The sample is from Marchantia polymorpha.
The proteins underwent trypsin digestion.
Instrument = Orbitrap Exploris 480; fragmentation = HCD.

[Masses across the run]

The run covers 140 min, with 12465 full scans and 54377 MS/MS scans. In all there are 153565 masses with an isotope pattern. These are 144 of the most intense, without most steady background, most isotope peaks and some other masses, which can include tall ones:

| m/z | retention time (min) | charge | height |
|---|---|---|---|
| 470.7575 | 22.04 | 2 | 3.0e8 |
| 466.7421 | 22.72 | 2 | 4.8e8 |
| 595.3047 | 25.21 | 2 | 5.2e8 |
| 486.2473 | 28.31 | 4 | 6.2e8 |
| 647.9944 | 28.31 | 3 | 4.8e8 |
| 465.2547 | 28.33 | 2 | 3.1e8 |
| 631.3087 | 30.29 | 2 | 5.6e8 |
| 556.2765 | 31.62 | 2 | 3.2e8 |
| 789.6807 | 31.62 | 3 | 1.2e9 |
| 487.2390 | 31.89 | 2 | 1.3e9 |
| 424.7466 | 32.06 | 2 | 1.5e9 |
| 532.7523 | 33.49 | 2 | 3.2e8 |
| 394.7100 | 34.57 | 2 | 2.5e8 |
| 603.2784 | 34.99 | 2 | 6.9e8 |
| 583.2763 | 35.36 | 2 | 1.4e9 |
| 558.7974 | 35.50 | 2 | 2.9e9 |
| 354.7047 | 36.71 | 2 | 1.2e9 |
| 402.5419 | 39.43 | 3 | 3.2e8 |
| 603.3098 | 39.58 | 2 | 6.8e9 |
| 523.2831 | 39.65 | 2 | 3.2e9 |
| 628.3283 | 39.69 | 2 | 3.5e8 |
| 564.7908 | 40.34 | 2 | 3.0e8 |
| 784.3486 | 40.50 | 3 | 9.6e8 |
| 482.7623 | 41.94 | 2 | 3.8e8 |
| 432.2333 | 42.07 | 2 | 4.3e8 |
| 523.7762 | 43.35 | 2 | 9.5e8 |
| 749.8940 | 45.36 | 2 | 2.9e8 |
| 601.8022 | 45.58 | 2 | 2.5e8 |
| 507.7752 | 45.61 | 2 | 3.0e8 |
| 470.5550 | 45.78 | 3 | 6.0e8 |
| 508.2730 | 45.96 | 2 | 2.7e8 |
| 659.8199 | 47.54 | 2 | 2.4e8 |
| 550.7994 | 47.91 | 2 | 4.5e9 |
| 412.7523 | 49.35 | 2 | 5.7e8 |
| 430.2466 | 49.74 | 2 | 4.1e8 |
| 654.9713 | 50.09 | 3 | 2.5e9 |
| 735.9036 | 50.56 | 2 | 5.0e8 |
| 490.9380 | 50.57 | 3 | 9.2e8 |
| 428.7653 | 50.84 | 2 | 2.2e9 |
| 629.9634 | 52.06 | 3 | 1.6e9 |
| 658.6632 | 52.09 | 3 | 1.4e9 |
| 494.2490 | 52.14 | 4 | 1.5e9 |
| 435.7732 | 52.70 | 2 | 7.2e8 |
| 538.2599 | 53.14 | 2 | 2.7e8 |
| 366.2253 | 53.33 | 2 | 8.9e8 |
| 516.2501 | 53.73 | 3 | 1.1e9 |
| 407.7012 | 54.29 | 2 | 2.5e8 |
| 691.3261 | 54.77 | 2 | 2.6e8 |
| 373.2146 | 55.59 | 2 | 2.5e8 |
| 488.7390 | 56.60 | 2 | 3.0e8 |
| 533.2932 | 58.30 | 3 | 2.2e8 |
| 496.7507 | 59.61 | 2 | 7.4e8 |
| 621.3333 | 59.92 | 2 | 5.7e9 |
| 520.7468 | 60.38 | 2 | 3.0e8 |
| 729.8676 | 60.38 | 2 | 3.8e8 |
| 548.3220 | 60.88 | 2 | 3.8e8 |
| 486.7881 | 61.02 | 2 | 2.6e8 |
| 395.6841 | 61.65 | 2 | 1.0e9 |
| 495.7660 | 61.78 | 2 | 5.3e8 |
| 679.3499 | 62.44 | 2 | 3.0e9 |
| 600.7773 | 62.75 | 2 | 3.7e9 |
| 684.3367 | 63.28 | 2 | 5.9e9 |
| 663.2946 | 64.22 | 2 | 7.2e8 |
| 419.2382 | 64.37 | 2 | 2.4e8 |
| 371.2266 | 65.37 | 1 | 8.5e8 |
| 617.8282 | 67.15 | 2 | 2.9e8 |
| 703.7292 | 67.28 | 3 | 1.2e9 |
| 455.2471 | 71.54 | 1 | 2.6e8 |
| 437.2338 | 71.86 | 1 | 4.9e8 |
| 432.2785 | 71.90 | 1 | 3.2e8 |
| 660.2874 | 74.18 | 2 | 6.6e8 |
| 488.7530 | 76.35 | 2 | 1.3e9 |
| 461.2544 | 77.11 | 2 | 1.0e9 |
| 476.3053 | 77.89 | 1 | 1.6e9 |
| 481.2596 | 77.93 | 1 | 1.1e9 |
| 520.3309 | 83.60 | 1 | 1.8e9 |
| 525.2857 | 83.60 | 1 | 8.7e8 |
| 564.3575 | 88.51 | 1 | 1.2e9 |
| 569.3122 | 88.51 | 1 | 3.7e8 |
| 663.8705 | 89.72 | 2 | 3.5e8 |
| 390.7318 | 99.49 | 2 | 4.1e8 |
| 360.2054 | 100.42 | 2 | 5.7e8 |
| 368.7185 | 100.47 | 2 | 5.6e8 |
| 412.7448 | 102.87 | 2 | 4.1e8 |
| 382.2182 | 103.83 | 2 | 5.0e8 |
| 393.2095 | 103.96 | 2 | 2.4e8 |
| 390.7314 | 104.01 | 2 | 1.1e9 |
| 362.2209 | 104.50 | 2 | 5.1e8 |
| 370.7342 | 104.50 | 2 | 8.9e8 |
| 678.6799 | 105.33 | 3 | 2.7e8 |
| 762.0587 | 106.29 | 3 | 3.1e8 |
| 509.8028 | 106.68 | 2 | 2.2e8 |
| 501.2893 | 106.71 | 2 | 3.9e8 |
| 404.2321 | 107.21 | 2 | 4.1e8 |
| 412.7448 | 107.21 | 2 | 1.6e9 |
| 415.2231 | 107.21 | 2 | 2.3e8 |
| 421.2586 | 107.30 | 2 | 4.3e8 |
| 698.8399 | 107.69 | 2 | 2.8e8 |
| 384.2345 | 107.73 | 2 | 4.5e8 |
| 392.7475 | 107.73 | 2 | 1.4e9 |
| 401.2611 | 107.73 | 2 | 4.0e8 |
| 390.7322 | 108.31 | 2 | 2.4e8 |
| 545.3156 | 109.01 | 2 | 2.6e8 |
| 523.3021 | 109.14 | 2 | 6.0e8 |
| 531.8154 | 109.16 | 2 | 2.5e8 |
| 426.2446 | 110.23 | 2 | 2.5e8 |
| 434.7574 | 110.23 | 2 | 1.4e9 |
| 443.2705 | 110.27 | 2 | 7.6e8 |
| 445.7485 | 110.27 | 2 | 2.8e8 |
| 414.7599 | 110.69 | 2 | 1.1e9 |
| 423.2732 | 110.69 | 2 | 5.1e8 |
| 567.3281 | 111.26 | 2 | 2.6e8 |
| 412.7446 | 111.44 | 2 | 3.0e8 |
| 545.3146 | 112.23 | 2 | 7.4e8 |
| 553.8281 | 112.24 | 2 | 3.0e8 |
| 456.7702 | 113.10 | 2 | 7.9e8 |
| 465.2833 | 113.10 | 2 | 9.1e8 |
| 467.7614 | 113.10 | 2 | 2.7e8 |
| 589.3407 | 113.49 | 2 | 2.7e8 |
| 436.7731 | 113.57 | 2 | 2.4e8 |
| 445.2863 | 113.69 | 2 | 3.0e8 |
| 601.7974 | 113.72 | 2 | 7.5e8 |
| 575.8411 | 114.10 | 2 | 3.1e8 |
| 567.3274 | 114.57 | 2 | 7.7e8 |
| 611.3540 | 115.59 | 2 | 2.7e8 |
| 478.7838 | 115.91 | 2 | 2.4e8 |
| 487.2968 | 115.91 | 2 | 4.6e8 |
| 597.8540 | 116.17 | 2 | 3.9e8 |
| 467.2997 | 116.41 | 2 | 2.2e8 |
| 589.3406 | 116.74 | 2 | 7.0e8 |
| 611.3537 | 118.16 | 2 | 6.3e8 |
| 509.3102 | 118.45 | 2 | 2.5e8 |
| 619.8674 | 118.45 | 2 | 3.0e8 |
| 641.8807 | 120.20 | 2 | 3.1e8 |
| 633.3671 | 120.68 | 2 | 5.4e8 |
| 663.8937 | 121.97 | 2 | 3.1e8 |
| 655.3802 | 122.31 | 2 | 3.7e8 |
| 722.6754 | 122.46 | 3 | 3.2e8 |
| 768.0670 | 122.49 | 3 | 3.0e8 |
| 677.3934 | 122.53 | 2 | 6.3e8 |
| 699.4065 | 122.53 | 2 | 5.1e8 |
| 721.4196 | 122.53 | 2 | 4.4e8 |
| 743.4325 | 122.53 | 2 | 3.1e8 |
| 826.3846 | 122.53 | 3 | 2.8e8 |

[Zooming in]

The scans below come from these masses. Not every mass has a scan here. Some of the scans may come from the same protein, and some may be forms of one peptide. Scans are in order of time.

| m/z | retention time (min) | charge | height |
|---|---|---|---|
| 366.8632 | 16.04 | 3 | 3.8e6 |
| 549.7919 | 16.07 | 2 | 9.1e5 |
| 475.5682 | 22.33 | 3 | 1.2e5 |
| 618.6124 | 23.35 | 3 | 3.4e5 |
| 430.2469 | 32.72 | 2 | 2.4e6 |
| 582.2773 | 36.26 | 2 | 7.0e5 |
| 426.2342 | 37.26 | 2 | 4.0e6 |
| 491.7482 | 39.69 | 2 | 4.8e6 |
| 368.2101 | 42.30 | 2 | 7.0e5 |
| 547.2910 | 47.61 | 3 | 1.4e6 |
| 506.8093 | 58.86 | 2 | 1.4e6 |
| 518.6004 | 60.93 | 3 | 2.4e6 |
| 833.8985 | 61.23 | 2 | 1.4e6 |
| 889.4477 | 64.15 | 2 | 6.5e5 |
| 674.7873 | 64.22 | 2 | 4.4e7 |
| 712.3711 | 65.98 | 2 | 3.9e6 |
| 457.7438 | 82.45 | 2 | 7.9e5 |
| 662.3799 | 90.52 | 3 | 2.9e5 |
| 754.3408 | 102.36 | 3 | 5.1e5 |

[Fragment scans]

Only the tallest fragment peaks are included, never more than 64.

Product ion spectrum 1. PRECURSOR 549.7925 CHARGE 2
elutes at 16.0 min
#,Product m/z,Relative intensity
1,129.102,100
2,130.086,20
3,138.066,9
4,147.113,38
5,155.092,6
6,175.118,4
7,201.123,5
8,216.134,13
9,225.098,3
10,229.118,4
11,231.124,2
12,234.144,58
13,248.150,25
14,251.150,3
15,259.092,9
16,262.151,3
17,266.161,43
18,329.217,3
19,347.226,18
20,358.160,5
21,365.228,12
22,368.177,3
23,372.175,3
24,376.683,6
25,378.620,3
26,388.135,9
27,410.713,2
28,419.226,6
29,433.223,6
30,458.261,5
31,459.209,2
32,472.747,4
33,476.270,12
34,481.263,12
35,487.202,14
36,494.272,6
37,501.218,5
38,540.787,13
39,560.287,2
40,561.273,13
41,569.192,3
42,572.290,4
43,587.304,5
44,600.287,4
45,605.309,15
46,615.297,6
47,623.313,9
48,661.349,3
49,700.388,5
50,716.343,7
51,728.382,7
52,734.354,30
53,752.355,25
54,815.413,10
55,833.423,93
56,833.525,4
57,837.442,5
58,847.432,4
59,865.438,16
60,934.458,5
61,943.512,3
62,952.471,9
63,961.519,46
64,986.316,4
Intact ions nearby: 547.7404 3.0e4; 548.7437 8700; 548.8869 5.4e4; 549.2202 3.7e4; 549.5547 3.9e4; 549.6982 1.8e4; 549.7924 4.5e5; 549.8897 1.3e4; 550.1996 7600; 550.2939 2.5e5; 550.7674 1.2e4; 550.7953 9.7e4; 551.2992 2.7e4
Best hit: HKVEEELSK (almost certain)
Interpreted peaks: y1-H2O+ 129.102, y1-NH3+ 130.086, y1+ 147.113, int. LS 201.123, y2-H2O+ 216.134, int. VE 229.118, y2+ 234.144, b2-H2O+ 248.150, int. EE 259.092, b2+ 266.161, y3-H2O+ 329.217, y3+ 347.226, int. VEE 358.160, b3+ 365.228, int. EEL 372.175, b6++ 376.683, int. EEE 388.135, b7++ 433.223, y4-H2O+ 458.261, int. EELS 459.209, y8-NH3++ 472.747, y4+ 476.270, y8++ 481.263, int. VEEE 487.202, b4+ 494.272, int. EEEL 501.218, precursor-H2O++ 540.787, y5-H2O+ 587.304, y5+ 605.309, b5+ 623.313, y6-H2O+ 716.343, y6+ 734.354, b6+ 752.355, y7-H2O+ 815.413, y7+ 833.423, a7+ 837.442, b7-H2O+ 847.432, b7+ 865.438, b8-H2O+ 934.458, y8-H2O+ 943.512, b8+ 952.471, y8+ 961.519

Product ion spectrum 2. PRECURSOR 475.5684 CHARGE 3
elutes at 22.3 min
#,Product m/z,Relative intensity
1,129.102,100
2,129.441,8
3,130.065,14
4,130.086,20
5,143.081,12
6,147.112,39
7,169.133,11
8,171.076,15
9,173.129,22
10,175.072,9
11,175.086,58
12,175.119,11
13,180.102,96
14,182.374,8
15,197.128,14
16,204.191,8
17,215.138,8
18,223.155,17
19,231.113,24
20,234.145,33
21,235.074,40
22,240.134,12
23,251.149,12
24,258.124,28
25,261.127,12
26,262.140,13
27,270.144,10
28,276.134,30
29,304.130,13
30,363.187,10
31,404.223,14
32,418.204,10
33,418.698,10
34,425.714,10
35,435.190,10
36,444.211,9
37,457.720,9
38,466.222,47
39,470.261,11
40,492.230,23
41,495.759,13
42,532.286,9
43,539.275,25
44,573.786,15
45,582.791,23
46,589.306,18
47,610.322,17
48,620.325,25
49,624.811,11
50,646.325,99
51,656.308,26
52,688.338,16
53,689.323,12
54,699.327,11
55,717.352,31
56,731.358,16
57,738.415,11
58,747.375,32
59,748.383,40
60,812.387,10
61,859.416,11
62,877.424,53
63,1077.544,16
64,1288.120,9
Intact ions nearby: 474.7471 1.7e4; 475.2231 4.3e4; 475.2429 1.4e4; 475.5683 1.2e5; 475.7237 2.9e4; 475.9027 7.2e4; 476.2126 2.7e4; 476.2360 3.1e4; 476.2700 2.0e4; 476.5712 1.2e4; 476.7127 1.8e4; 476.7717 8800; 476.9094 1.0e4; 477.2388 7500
Best hit: IM(+15.99)SSIEQKEESK (almost certain)
Interpreted peaks: y1-H2O+ 129.102, y1-NH3+ 130.086, y1+ 147.112, b2-CH4SO+ 197.128, y2+ 234.145, b2+ 261.127, y3+ 363.187, b4+ 435.190, y4+ 492.230, y8++ 495.759, y9++ 539.275, y10-H2O++ 573.786, y10++ 582.791, y5+ 620.325, y11++ 656.308, y6-NH3+ 731.358, y6+ 748.383, y7-H2O+ 859.416, y7+ 877.424, y9+ 1077.544

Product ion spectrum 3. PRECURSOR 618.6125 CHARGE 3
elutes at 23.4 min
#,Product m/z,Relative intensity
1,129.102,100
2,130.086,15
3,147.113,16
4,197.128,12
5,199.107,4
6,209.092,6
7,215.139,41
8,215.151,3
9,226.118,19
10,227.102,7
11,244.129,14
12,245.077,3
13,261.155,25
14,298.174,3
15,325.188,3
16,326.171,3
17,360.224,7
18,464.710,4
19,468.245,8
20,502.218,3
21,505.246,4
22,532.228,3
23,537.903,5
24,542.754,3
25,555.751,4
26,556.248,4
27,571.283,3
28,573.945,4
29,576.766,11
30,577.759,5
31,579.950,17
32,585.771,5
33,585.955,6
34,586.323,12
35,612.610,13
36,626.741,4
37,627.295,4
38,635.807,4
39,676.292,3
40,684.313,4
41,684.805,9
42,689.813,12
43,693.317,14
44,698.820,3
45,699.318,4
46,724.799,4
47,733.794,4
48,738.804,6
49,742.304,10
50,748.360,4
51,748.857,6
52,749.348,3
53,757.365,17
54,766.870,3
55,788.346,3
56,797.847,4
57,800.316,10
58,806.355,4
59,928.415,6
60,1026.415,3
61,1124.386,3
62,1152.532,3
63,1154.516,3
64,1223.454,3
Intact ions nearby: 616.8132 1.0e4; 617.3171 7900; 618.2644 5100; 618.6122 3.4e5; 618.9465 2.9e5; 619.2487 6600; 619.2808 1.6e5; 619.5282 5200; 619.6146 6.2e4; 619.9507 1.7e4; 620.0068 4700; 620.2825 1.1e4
Best hit: EIKDEESRNS(+79.97)PEVNK (highly likely); else EIKDEES(+79.97)RNSPEVNK (less likely)
Interpreted peaks, taking the likeliest candidate: y1-H2O+ 129.102, y1-NH3+ 130.086, y1+ 147.113, int. PE-CO 199.107, int. PE-H2O 209.092, a2+ 215.139, int. PE 227.102, y2-NH3+ 244.129, int. DE 245.077, y2+ 261.155, int. PEV 326.171, y3+ 360.224, b4-H2O+ 468.245, int. KDEE 502.218, y13+++ 537.903, b9-NH3++ 542.754, y9++ 555.751, y9++ iso1 556.248, y10-H3PO4++ 571.283, b10-H3PO4++ 585.771, precursor-H3PO4+++ 585.955, y5+ 586.323, precursor-H2O+++ 612.610, y11-H3PO4++ 635.807, y12-H3PO4++ 693.317, b12-H3PO4++ 698.820, b12-H3PO4++ iso1 699.318, y12-NH3++ 733.794, b12-H2O++ 738.804, y12++ 742.304, b13-H3PO4++ 748.360, b13-H3PO4++ iso1 748.857, y13-H3PO4++ 757.365, b13-H2O++ 788.346, y13-NH3++ 797.847, y13++ 806.355

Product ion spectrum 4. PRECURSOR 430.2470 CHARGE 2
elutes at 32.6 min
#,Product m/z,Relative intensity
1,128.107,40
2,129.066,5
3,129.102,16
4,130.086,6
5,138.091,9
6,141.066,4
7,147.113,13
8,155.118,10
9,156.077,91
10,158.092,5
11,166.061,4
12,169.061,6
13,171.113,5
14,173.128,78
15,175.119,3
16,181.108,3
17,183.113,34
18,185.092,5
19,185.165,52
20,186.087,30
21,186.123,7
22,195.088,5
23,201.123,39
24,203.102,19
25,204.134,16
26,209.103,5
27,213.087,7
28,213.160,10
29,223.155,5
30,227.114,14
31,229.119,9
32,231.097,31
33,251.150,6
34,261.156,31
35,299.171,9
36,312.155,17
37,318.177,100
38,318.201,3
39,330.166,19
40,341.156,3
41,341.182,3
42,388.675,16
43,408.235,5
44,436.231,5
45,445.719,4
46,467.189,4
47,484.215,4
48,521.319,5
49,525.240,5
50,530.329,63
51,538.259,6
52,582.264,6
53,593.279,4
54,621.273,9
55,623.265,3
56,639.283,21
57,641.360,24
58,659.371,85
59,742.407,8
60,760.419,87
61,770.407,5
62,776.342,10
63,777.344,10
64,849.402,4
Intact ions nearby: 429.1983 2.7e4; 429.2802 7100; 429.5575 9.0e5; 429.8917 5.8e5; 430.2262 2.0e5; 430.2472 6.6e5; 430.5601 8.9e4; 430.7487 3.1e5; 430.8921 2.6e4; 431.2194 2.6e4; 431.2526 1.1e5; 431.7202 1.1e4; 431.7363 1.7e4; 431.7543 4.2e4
Best hit: VTEVLGGGK (almost certain)
Interpreted peaks: y1-H2O+ 129.102, y1-NH3+ 130.086, y1+ 147.113, int. LG 171.113, a2+ 173.128, b2-H2O+ 183.113, int. VL-CO 185.165, y2-H2O+ 186.123, b2+ 201.123, int. TE-CO 203.102, y2+ 204.134, int. TE-H2O 213.087, int. VL 213.160, int. EV 229.119, int. TE 231.097, y3+ 261.156, b3-H2O+ 312.155, y4+ 318.177, b3+ 330.166, y6+ 530.329, y7-H2O+ 641.360, y7+ 659.371, y8-H2O+ 742.407, y8+ 760.419

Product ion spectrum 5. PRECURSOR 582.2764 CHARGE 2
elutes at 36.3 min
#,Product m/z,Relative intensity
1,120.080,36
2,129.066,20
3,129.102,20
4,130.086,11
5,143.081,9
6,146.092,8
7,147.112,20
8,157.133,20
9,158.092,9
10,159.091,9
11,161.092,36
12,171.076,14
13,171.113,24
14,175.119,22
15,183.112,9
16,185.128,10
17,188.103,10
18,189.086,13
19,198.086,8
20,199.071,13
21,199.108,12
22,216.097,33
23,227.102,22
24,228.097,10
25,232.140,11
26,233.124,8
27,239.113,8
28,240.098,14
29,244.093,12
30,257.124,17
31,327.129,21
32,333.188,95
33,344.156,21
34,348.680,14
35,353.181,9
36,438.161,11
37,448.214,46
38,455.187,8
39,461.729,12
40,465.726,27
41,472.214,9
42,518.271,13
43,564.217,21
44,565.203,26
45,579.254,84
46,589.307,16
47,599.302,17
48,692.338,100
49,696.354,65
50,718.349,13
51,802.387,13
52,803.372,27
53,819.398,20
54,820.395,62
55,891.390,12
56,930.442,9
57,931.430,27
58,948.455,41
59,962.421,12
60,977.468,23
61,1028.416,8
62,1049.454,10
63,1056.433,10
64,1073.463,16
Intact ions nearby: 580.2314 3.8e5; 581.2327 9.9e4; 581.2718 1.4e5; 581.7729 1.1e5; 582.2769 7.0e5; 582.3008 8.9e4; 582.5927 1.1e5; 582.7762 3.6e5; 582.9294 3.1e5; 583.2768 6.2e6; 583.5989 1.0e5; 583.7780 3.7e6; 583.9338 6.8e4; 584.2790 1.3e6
Best hit: TNQQLMDTGR (almost certain)
Interpreted peaks: y1-NH3+ 158.092, y1+ 175.119, a2+ 188.103, b2-H2O+ 198.086, b2-NH3+ 199.071, b2+ 216.097, y2+ 232.140, int. QQ 257.124, b3-NH3+ 327.129, y3+ 333.188, b3+ 344.156, y4+ 448.214, b4-NH3+ 455.187, y8-H2O++ 465.726, b4+ 472.214, y5+ 579.254, y6+ 692.338, y7-H2O+ 802.387, y7-NH3+ 803.372, y7+ 820.395, y8-H2O+ 930.442, y8-NH3+ 931.430, y8+ 948.455

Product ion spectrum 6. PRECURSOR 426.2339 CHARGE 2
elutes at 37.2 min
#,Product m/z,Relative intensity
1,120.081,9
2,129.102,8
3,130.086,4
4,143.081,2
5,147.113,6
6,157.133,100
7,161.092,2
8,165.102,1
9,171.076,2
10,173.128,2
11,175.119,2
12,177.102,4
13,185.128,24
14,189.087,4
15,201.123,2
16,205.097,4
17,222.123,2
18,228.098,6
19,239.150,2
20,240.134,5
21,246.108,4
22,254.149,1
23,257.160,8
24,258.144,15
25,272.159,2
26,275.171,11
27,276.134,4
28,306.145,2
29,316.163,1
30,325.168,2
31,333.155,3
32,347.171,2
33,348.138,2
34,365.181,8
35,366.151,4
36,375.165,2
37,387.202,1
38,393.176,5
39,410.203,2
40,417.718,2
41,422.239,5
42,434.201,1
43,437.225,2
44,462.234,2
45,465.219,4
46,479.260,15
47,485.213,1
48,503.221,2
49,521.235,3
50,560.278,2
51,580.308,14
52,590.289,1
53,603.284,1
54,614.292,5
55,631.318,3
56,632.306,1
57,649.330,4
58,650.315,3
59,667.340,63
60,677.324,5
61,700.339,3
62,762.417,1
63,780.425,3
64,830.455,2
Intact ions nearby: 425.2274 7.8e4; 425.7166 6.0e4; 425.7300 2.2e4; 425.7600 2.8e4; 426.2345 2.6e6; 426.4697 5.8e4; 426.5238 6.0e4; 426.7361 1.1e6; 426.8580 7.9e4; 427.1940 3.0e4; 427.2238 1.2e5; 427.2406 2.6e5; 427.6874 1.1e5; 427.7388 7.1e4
Best hit: ALSTGFQK (almost certain)
Interpreted peaks: Imm-F 120.081, y1-H2O+ 129.102, y1-NH3+ 130.086, y1+ 147.113, a2+ 157.133, int. ST-CO 161.092, int. ST-H2O 171.076, int. LS-CO 173.128, int. GF-CO 177.102, b2+ 185.128, int. ST 189.087, int. LS 201.123, int. GF 205.097, int. STG-H2O 228.098, y4++ 240.134, int. STG 246.108, b3-H2O+ 254.149, y2-H2O+ 257.160, y2-NH3+ 258.144, b3+ 272.159, y2+ 275.171, int. FQ 276.134, int. TGF 306.145, y6-H2O++ 325.168, int. GFQ 333.155, int. STGF 393.176, precursor-NH3++ 417.718, y3+ 422.239, int. TGFQ 434.201, y4-NH3+ 462.234, y4+ 479.260, y5+ 580.308, y6-H2O+ 649.330, y6-NH3+ 650.315, y6+ 667.340, y7-H2O+ 762.417, y7+ 780.425

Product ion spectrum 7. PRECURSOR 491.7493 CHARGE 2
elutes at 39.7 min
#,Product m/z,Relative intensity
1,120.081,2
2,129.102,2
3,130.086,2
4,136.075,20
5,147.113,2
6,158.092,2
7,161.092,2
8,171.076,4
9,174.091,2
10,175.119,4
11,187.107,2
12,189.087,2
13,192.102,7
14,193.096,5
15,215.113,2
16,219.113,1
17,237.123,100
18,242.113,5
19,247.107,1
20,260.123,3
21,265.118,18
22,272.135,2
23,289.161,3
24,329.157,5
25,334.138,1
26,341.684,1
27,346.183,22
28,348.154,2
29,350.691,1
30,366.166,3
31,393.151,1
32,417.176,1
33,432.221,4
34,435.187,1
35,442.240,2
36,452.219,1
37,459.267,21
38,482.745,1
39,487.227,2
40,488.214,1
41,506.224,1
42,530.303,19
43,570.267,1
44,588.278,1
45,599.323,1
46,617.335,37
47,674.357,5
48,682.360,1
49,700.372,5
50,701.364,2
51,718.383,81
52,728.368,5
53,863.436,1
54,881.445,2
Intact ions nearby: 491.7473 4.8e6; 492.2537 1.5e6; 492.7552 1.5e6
Best hit: TYTSALGGGR (almost certain)
Interpreted peaks: Imm-Y 136.075, y1-NH3+ 158.092, int. TS-CO 161.092, int. TS-H2O 171.076, y1+ 175.119, int. TS 189.087, y2-NH3+ 215.113, a2+ 237.123, int. TSA-H2O 242.113, b2-H2O+ 247.107, int. TSA 260.123, b2+ 265.118, y3-NH3+ 272.135, y3+ 289.161, y4-NH3+ 329.157, y4+ 346.183, b3-H2O+ 348.154, y8-H2O++ 350.691, b3+ 366.166, y9-H2O++ 432.221, b4-H2O+ 435.187, y5-NH3+ 442.240, y5+ 459.267, precursor-H2O++ 482.745, b5-H2O+ 506.224, y6+ 530.303, y7-H2O+ 599.323, y7+ 617.335, y8-H2O+ 700.372, y8+ 718.383, y9-H2O+ 863.436, y9+ 881.445

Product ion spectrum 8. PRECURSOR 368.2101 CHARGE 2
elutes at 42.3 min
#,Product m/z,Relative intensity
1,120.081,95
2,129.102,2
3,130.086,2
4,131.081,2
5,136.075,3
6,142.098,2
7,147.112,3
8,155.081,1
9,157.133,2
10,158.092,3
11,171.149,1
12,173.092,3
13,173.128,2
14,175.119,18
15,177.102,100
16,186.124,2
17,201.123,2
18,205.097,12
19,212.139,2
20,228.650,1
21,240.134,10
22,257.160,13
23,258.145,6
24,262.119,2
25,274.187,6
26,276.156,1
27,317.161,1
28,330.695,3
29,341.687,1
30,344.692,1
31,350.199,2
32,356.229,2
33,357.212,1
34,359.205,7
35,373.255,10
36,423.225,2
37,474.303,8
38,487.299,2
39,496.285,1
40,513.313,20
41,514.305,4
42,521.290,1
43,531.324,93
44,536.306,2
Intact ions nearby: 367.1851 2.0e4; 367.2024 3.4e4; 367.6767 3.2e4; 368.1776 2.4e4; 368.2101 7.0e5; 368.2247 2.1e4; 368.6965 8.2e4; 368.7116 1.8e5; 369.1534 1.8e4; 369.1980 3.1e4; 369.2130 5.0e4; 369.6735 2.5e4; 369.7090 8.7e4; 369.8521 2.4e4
Best hit: GFGTVVR (highly likely)
Interpreted peaks: Imm-F 120.081, y1-NH3+ 158.092, int. TV-CO 173.128, y1+ 175.119, a2+ 177.102, int. TV 201.123, b2+ 205.097, y4-H2O++ 228.650, int. GTV-H2O 240.134, y2-NH3+ 257.160, int. GTV 258.145, b3+ 262.119, y2+ 274.187, y6-H2O++ 330.695, y3-NH3+ 356.229, int. GTVV 357.212, precursor-H2O++ 359.205, y3+ 373.255, y4+ 474.303, y5-H2O+ 513.313, y5+ 531.324

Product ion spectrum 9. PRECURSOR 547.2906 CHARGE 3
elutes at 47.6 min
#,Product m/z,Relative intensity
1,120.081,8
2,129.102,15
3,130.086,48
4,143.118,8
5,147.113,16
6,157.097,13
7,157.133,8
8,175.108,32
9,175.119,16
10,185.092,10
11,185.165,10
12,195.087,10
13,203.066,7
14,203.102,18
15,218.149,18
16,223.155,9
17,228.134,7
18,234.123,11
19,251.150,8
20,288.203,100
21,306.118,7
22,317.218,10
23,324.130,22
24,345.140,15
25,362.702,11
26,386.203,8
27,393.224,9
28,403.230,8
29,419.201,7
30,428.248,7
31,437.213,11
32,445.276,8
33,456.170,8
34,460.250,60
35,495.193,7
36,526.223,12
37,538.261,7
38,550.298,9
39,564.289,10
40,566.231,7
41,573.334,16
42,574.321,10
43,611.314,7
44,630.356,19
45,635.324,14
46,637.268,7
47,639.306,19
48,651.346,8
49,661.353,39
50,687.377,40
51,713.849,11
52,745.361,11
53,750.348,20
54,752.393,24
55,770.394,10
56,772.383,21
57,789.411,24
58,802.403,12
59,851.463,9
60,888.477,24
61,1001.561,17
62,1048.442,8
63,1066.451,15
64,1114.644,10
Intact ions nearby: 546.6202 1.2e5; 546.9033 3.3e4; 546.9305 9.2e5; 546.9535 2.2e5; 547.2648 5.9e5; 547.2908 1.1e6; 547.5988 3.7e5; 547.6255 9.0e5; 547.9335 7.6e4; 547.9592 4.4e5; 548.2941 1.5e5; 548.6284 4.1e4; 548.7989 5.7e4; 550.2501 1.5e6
Best hit: TTEGHLLVQSEQVAK (almost certain)
Interpreted peaks: y1-H2O+ 129.102, y1-NH3+ 130.086, y1+ 147.113, a2+ 175.108, b2-H2O+ 185.092, b2+ 203.102, y2+ 218.149, int. EGH-H2O 306.118, y3+ 317.218, int. EGH 324.130, int. QSE 345.140, y7-H2O++ 386.203, y4-NH3+ 428.248, int. EGHL 437.213, y4+ 445.276, b5+ 526.223, y5+ 574.321, a6+ 611.314, b6+ 639.306, y6+ 661.353, b7+ 752.393, y7-NH3+ 772.383, y7+ 789.411, b8+ 851.463, y8+ 888.477, y9+ 1001.561, y10+ 1114.644
Apparently also in the isolation window: LAAHGGGADSDGGLGDLR (3+, m/z 546.93): y1+ 175.119, y2+ 288.203, b4+ 393.224, y3+ 403.230, y4+ 460.250, b7+ 564.289, y5+ 573.334, y6+ 630.356, b8+ 635.324, y7+ 687.377, b9+ 750.348, y8+ 802.403, b13+ 1066.451

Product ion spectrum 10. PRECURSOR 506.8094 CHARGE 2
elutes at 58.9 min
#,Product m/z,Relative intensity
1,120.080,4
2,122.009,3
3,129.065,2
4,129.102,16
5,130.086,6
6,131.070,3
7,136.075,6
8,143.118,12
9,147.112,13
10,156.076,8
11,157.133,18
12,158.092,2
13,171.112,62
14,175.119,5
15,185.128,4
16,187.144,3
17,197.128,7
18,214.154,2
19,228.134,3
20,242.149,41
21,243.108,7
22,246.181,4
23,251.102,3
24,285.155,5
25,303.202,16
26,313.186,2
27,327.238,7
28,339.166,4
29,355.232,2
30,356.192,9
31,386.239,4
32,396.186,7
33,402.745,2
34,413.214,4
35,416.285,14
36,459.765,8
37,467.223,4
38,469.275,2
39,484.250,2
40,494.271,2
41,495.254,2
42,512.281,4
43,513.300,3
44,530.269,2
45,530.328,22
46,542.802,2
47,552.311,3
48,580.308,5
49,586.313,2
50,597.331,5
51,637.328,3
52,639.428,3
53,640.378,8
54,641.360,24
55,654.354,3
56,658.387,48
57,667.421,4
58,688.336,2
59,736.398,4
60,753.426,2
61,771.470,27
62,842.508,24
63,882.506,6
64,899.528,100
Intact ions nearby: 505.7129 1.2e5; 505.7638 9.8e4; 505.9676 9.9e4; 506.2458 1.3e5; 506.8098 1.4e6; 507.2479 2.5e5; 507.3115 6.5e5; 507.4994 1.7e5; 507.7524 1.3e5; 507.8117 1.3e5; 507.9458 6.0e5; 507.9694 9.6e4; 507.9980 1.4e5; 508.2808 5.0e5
Best hit: IGAIQNLGVK (almost certain)
Interpreted peaks: int. GA 129.065, y1-H2O+ 129.102, y1-NH3+ 130.086, a2+ 143.118, y1+ 147.112, int. AI-CO 157.133, b2+ 171.112, int. AI 185.128, a3+ 214.154, int. NL 228.134, b3+ 242.149, int. QN 243.108, y2+ 246.181, int. NLG 285.155, y3+ 303.202, int. AIQ 313.186, a4+ 327.238, b4+ 355.232, int. IQN 356.192, y7++ 386.239, int. QNLG 413.214, y4+ 416.285, int. IQNL 469.275, y5-NH3+ 513.300, y5+ 530.328, b6-NH3+ 580.308, b6+ 597.331, y6-NH3+ 641.360, y6+ 658.387, y7+ 771.470, y8+ 842.508, y9-NH3+ 882.506, y9+ 899.528

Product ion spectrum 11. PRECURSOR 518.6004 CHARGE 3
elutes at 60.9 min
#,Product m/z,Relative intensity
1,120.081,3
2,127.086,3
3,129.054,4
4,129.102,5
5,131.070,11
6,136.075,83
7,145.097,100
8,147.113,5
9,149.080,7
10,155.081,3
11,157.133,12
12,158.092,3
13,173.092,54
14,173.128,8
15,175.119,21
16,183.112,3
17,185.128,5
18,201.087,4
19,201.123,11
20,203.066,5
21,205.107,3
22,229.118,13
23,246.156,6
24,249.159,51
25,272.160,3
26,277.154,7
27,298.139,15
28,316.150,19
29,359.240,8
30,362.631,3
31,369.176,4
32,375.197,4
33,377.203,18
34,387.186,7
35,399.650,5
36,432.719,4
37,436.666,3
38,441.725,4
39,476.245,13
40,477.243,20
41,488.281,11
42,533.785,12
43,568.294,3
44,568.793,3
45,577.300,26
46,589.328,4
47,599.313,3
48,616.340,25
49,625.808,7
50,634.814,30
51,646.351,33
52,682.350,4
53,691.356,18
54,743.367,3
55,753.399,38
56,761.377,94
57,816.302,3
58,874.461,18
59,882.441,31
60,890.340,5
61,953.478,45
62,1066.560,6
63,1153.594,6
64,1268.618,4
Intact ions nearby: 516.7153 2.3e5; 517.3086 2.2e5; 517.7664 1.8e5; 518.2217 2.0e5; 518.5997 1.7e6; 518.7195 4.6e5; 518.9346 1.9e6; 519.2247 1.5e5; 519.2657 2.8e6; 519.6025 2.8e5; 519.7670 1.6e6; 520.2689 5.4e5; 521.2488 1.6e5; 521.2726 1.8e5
Best hit: TALDSLAEHQEIAR (almost certain)
Interpreted peaks: a2+ 145.097, b2-H2O+ 155.081, int. AL-CO 157.133, y1-NH3+ 158.092, b2+ 173.092, int. SL-CO 173.128, y1+ 175.119, int. SL-H2O 183.112, int. AL 185.128, int. AE 201.087, int. SL 201.123, int. DS 203.066, int. LD 229.118, y2+ 246.156, int. SLA 272.160, int. LDS-H2O 298.139, int. LDS 316.150, y3+ 359.240, y6++ 377.203, int. ALDS 387.186, y7-H2O++ 432.719, y7++ 441.725, y8++ 477.243, y4+ 488.281, y9++ 533.785, y10-H2O++ 568.294, y10-NH3++ 568.793, y10++ 577.300, y5-NH3+ 599.313, y5+ 616.340, y11-H2O++ 625.808, y11++ 634.814, y12-H2O++ 682.350, y12++ 691.356, y6+ 753.399, y7+ 882.441, y8+ 953.478, y9+ 1066.560, y10+ 1153.594, y11+ 1268.618
Apparently also in the isolation window: YLDGLTAER (2+, m/z 519.27): b2+ 277.154, y3+ 375.197, y4+ 476.245, y5+ 589.328, y6+ 646.351, y7+ 761.377, y8+ 874.461

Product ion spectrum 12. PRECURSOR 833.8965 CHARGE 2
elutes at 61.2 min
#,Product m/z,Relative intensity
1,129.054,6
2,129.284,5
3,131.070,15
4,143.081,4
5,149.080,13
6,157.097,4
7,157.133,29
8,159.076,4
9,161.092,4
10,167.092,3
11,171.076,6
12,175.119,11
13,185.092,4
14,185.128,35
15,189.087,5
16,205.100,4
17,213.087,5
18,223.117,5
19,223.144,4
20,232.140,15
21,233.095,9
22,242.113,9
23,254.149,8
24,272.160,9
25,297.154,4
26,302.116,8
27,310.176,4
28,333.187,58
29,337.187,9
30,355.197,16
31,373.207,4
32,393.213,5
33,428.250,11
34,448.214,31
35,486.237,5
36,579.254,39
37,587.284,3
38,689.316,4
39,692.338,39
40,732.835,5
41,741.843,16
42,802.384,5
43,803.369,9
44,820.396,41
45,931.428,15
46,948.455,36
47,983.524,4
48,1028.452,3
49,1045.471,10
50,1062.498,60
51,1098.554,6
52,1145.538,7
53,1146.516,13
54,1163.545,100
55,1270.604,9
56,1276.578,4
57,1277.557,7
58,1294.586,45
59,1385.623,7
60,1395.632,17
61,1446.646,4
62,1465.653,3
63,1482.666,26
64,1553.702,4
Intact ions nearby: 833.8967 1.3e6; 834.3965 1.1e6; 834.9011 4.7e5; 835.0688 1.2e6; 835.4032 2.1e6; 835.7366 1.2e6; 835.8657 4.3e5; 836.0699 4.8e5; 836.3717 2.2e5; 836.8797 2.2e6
Against scan 5, the neutral mass is about 503.24 Da heavier. Shared peaks include that scan's y1+, y2+, y3+, y4+, y5+, y6+, y7+ and y8+.
Best hit: LASTMTNQQLMDTGR (almost certain)
Interpreted peaks: a2+ 157.133, int. AS 159.076, int. ST-CO 161.092, int. ST-H2O 171.076, y1+ 175.119, b2+ 185.128, int. ST 189.087, int. TM-CO 205.100, y2+ 232.140, int. TM 233.095, b3-H2O+ 254.149, b3+ 272.160, y3+ 333.187, b4-H2O+ 355.197, b4+ 373.207, y4+ 448.214, b5-H2O+ 486.237, y5+ 579.254, b6-H2O+ 587.284, y12-H2O++ 689.316, y6+ 692.338, y13-H2O++ 732.835, y13++ 741.843, y7-H2O+ 802.384, y7-NH3+ 803.369, y7+ 820.396, y8-NH3+ 931.428, y8+ 948.455, y9-NH3+ 1045.471, y9+ 1062.498, y10-H2O+ 1145.538, y10-NH3+ 1146.516, y10+ 1163.545, y11-H2O+ 1276.578, y11-NH3+ 1277.557, y11+ 1294.586, y12+ 1395.632, y13+ 1482.666, y14+ 1553.702

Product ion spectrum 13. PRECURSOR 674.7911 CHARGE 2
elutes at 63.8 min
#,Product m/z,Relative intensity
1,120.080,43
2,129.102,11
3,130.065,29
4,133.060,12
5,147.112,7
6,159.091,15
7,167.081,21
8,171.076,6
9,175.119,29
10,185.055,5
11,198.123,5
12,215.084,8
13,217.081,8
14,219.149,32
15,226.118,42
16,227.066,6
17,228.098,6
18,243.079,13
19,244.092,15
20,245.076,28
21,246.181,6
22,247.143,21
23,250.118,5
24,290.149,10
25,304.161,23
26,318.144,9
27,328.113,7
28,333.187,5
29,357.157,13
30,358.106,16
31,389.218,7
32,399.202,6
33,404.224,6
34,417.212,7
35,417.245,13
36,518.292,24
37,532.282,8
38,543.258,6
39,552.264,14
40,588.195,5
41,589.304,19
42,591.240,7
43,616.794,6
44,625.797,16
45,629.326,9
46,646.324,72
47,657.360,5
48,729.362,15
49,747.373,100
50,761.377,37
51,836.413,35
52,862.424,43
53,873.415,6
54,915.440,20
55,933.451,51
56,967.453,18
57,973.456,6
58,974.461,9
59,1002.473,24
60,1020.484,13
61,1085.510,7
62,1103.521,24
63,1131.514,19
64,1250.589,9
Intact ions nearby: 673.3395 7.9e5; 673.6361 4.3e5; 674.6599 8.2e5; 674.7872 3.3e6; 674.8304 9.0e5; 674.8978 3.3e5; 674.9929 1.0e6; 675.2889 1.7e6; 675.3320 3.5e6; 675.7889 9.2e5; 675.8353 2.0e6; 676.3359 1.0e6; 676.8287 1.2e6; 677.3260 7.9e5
Best hit: (-17.03)-QMDETDQTIER (highly likely)
Interpreted peaks: y1+ 175.119, a2+ 215.084, b2+ 243.079, y2+ 304.161, b3+ 358.106, y3+ 417.245, y4+ 518.292, b5+ 588.195, y5-NH3+ 629.326, y6+ 761.377, y7+ 862.424, y8-H2O+ 973.456

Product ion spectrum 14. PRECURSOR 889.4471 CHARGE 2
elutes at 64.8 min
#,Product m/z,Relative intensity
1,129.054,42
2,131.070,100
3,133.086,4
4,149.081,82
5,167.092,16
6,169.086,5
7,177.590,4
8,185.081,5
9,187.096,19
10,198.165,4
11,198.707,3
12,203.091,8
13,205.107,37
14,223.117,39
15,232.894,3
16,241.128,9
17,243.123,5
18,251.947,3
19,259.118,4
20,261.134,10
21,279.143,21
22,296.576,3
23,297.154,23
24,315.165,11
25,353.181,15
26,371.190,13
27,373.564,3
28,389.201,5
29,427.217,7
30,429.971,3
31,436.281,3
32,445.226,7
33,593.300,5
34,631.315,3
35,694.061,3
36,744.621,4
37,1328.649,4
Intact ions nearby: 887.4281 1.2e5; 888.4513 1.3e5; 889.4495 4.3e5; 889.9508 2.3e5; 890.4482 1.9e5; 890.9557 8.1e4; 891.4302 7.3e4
Best hit: unknown

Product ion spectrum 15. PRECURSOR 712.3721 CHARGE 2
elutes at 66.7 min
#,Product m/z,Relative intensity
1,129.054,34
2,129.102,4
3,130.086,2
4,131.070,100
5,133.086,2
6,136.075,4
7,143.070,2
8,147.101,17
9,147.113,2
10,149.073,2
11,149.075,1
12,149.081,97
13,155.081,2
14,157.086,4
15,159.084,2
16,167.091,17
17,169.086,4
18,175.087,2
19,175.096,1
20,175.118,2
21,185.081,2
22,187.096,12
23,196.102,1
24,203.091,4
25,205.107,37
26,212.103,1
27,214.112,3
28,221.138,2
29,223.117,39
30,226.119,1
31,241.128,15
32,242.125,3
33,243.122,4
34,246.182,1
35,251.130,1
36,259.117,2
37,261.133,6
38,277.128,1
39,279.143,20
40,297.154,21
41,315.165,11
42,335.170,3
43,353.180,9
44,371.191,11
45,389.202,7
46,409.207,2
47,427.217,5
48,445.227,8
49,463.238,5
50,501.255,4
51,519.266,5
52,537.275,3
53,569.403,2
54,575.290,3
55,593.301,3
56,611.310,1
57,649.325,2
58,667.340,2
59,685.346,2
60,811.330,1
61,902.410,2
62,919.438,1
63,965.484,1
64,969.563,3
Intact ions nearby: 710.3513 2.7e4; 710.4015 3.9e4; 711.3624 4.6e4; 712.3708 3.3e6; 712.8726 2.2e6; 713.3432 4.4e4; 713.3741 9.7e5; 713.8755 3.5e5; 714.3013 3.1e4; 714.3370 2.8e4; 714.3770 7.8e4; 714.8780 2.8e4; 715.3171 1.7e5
Best hit: no confident match

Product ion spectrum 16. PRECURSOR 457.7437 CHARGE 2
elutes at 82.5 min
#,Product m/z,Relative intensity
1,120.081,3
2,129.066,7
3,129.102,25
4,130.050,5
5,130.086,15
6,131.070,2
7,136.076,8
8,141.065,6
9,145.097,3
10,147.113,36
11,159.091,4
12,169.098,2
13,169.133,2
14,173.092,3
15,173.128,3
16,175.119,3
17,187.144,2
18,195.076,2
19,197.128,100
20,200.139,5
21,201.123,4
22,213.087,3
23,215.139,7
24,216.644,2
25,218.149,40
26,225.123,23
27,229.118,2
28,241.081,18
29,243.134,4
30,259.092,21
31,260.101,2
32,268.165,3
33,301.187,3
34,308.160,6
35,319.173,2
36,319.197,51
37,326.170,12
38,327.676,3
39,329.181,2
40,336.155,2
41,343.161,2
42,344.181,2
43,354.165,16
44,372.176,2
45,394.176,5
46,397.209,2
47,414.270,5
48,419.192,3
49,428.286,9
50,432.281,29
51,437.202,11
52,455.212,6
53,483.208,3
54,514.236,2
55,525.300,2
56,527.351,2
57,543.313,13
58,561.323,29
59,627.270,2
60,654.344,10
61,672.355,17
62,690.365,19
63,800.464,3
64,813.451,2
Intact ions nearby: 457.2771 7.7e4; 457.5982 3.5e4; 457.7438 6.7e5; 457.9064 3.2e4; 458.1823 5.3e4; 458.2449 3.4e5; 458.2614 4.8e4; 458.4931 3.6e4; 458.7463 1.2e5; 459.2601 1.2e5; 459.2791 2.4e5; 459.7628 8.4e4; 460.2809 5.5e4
Best hit: (-17.03)-QLEELTAK (almost certain)
Interpreted peaks: y1-H2O+ 129.102, y1-NH3+ 130.086, int. TA-CO 145.097, y1+ 147.113, int. TA 173.092, int. LT-CO 187.144, a2+ 197.128, y2-H2O+ 200.139, y2-NH3+ 201.123, int. LT 215.139, y4++ 216.644, y2+ 218.149, b2+ 225.123, int. EE-H2O 241.081, int. LE 243.134, int. EE 259.092, y3-H2O+ 301.187, y3+ 319.197, a3+ 326.170, b3-H2O+ 336.155, int. ELT 344.181, b3+ 354.165, int. LEE 372.176, y4-H2O+ 414.270, y4+ 432.281, a4+ 455.212, b4+ 483.208, y5-H2O+ 543.313, y5+ 561.323, y6-H2O+ 672.355, y6+ 690.365

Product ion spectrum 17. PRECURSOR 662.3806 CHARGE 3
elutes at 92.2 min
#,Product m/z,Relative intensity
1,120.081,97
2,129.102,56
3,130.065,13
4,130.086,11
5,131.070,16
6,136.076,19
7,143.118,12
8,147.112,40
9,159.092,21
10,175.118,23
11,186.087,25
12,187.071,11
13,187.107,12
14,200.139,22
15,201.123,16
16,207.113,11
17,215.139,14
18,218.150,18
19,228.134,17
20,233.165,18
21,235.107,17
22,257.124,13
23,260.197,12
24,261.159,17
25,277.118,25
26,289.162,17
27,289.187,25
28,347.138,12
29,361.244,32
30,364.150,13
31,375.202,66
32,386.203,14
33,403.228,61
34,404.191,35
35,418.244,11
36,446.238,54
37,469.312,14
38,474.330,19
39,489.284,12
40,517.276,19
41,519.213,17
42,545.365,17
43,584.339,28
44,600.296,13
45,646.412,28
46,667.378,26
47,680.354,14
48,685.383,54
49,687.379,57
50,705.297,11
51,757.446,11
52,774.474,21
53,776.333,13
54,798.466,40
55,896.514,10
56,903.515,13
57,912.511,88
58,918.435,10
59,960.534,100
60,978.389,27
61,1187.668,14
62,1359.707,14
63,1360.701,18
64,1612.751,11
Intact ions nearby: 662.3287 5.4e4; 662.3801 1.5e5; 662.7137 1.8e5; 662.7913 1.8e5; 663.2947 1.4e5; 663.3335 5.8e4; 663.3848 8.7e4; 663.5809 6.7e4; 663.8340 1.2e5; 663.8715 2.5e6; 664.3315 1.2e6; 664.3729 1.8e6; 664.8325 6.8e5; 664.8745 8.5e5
Best hit: K(+14.02)VVQDTINIGEQTALTLK (more likely than not)
Interpreted peaks: y1-H2O+ 129.102, y1-NH3+ 130.086, y1+ 147.112, y2+ 260.197, y3+ 361.244, b4+ 469.312, y4+ 474.330, y5+ 545.365, b5+ 584.339, y6+ 646.412, b6-H2O+ 667.378, b6+ 685.383, y7-NH3+ 757.446, y7+ 774.474, b7+ 798.466, y8+ 903.515, b8+ 912.511, y9+ 960.534, y11+ 1187.668

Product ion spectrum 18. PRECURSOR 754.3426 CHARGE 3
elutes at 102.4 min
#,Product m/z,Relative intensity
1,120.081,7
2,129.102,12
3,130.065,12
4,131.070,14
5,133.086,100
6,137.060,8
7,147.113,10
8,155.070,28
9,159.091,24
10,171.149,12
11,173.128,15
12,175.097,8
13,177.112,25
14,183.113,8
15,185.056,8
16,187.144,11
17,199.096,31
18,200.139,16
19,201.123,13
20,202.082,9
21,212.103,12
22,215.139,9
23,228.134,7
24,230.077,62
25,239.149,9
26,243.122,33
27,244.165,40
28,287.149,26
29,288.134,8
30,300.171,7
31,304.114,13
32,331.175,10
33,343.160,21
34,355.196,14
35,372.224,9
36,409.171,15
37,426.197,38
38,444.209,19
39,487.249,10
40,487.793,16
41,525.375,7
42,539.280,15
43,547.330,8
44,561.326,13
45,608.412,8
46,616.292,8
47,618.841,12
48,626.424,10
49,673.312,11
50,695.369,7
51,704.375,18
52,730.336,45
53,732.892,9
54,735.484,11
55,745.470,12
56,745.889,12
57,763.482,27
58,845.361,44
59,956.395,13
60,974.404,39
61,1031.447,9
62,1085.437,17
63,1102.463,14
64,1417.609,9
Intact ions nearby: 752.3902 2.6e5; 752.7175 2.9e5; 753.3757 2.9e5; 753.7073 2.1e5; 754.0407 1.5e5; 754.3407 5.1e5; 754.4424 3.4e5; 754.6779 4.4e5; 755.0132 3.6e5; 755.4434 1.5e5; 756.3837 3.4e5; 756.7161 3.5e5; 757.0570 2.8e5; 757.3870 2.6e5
Best hit: DNLTLWTSDLQEDGGEDQPK (almost certain)
Interpreted peaks: y1-H2O+ 129.102, y1+ 147.113, Imm-W 159.091, int. LT-CO 187.144, int. NL-CO 200.139, a2+ 202.082, int. LT 215.139, int. NL 228.134, b2+ 230.077, y2+ 244.165, int. WT 288.134, int. LW 300.171, int. TSD 304.114, b3+ 343.160, y3-NH3+ 355.196, y3+ 372.224, b4-H2O+ 426.197, b4+ 444.209, y4+ 487.249, b5-H2O+ 539.280, y5+ 616.292, y6+ 673.312, y7+ 730.336, y8+ 845.361, y9-H2O+ 956.395, y9+ 974.404, y10-NH3+ 1085.437, y10+ 1102.463, y13+ 1417.609

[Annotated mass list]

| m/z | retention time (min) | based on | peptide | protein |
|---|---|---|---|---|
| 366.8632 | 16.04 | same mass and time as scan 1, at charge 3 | HKVEEELSK | 14-3-3 domain-containing protein (A0AAF6BZG6) |
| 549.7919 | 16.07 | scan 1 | HKVEEELSK | 14-3-3 domain-containing protein (A0AAF6BZG6) |
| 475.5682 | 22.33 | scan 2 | IM(+15.99)SSIEQKEESK | 14-3-3 domain-containing protein (A0AAF6BZG6) |
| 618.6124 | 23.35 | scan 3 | EIKDEESRNS(+79.97)PEVNK (site uncertain) | MpNPSN1 |
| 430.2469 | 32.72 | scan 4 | VTEVLGGGK | Ribonuclease (A0A176W327) |
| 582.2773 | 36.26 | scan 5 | TNQQLMDTGR | MpNPSN1 |
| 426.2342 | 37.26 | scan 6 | ALSTGFQK | MpNPSN1 |
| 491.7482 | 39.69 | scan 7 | TYTSALGGGR | MpNPSN1 |
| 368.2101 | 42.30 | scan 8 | GFGTVVR | Ribonuclease (A0A176W327) |
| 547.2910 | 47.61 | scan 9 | TTEGHLLVQSEQVAK | Ribonuclease (A0A176W327) |
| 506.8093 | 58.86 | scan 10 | IGAIQNLGVK | Ribonuclease (A0A176W327) |
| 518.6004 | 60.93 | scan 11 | TALDSLAEHQEIAR | Ribonuclease (A0A176W327) |
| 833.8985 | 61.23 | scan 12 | LASTMTNQQLMDTGR | MpNPSN1 |
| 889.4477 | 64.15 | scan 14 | not assigned | - |
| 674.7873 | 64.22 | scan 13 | (-17.03)-QMDETDQTIER | MpNPSN1 |
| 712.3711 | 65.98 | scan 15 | not assigned | - |
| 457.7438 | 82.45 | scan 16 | (-17.03)-QLEELTAK | MpNPSN1 |
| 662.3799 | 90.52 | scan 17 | K(+14.02)VVQDTINIGEQTALTLK (uncertain) | MpNPSN1, if the peptide is right |
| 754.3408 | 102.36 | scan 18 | DNLTLWTSDLQEDGGEDQPK | 14-3-3 domain-containing protein (A0AAF6BZG6) |

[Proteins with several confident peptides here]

- Scans 1, 2 and 18: 3 peptides of 14-3-3 domain-containing protein (Mp_7g14230, A0AAF6BZG6). These scans cover residues 65-76, 90-98 and 229-248 of its 264 residues.
- Scans 3, 5, 6, 7, 12, 13 and 16: 7 peptides of Novel plant SNARE 1 (MpNPSN1, A0A0H5BKL0). These scans cover residues 25-32, 45-52, 66-80, 102-111, 130-144 and 146-156 of its 268 residues. Scan 17 may belong here too.
- Scans 4, 8, 9, 10 and 11: 5 peptides of Ribonuclease (AXG93_1027s1120, A0A176W327). These scans cover residues 525-531, 697-711, 747-755, 766-775 and 950-963 of its 994 residues.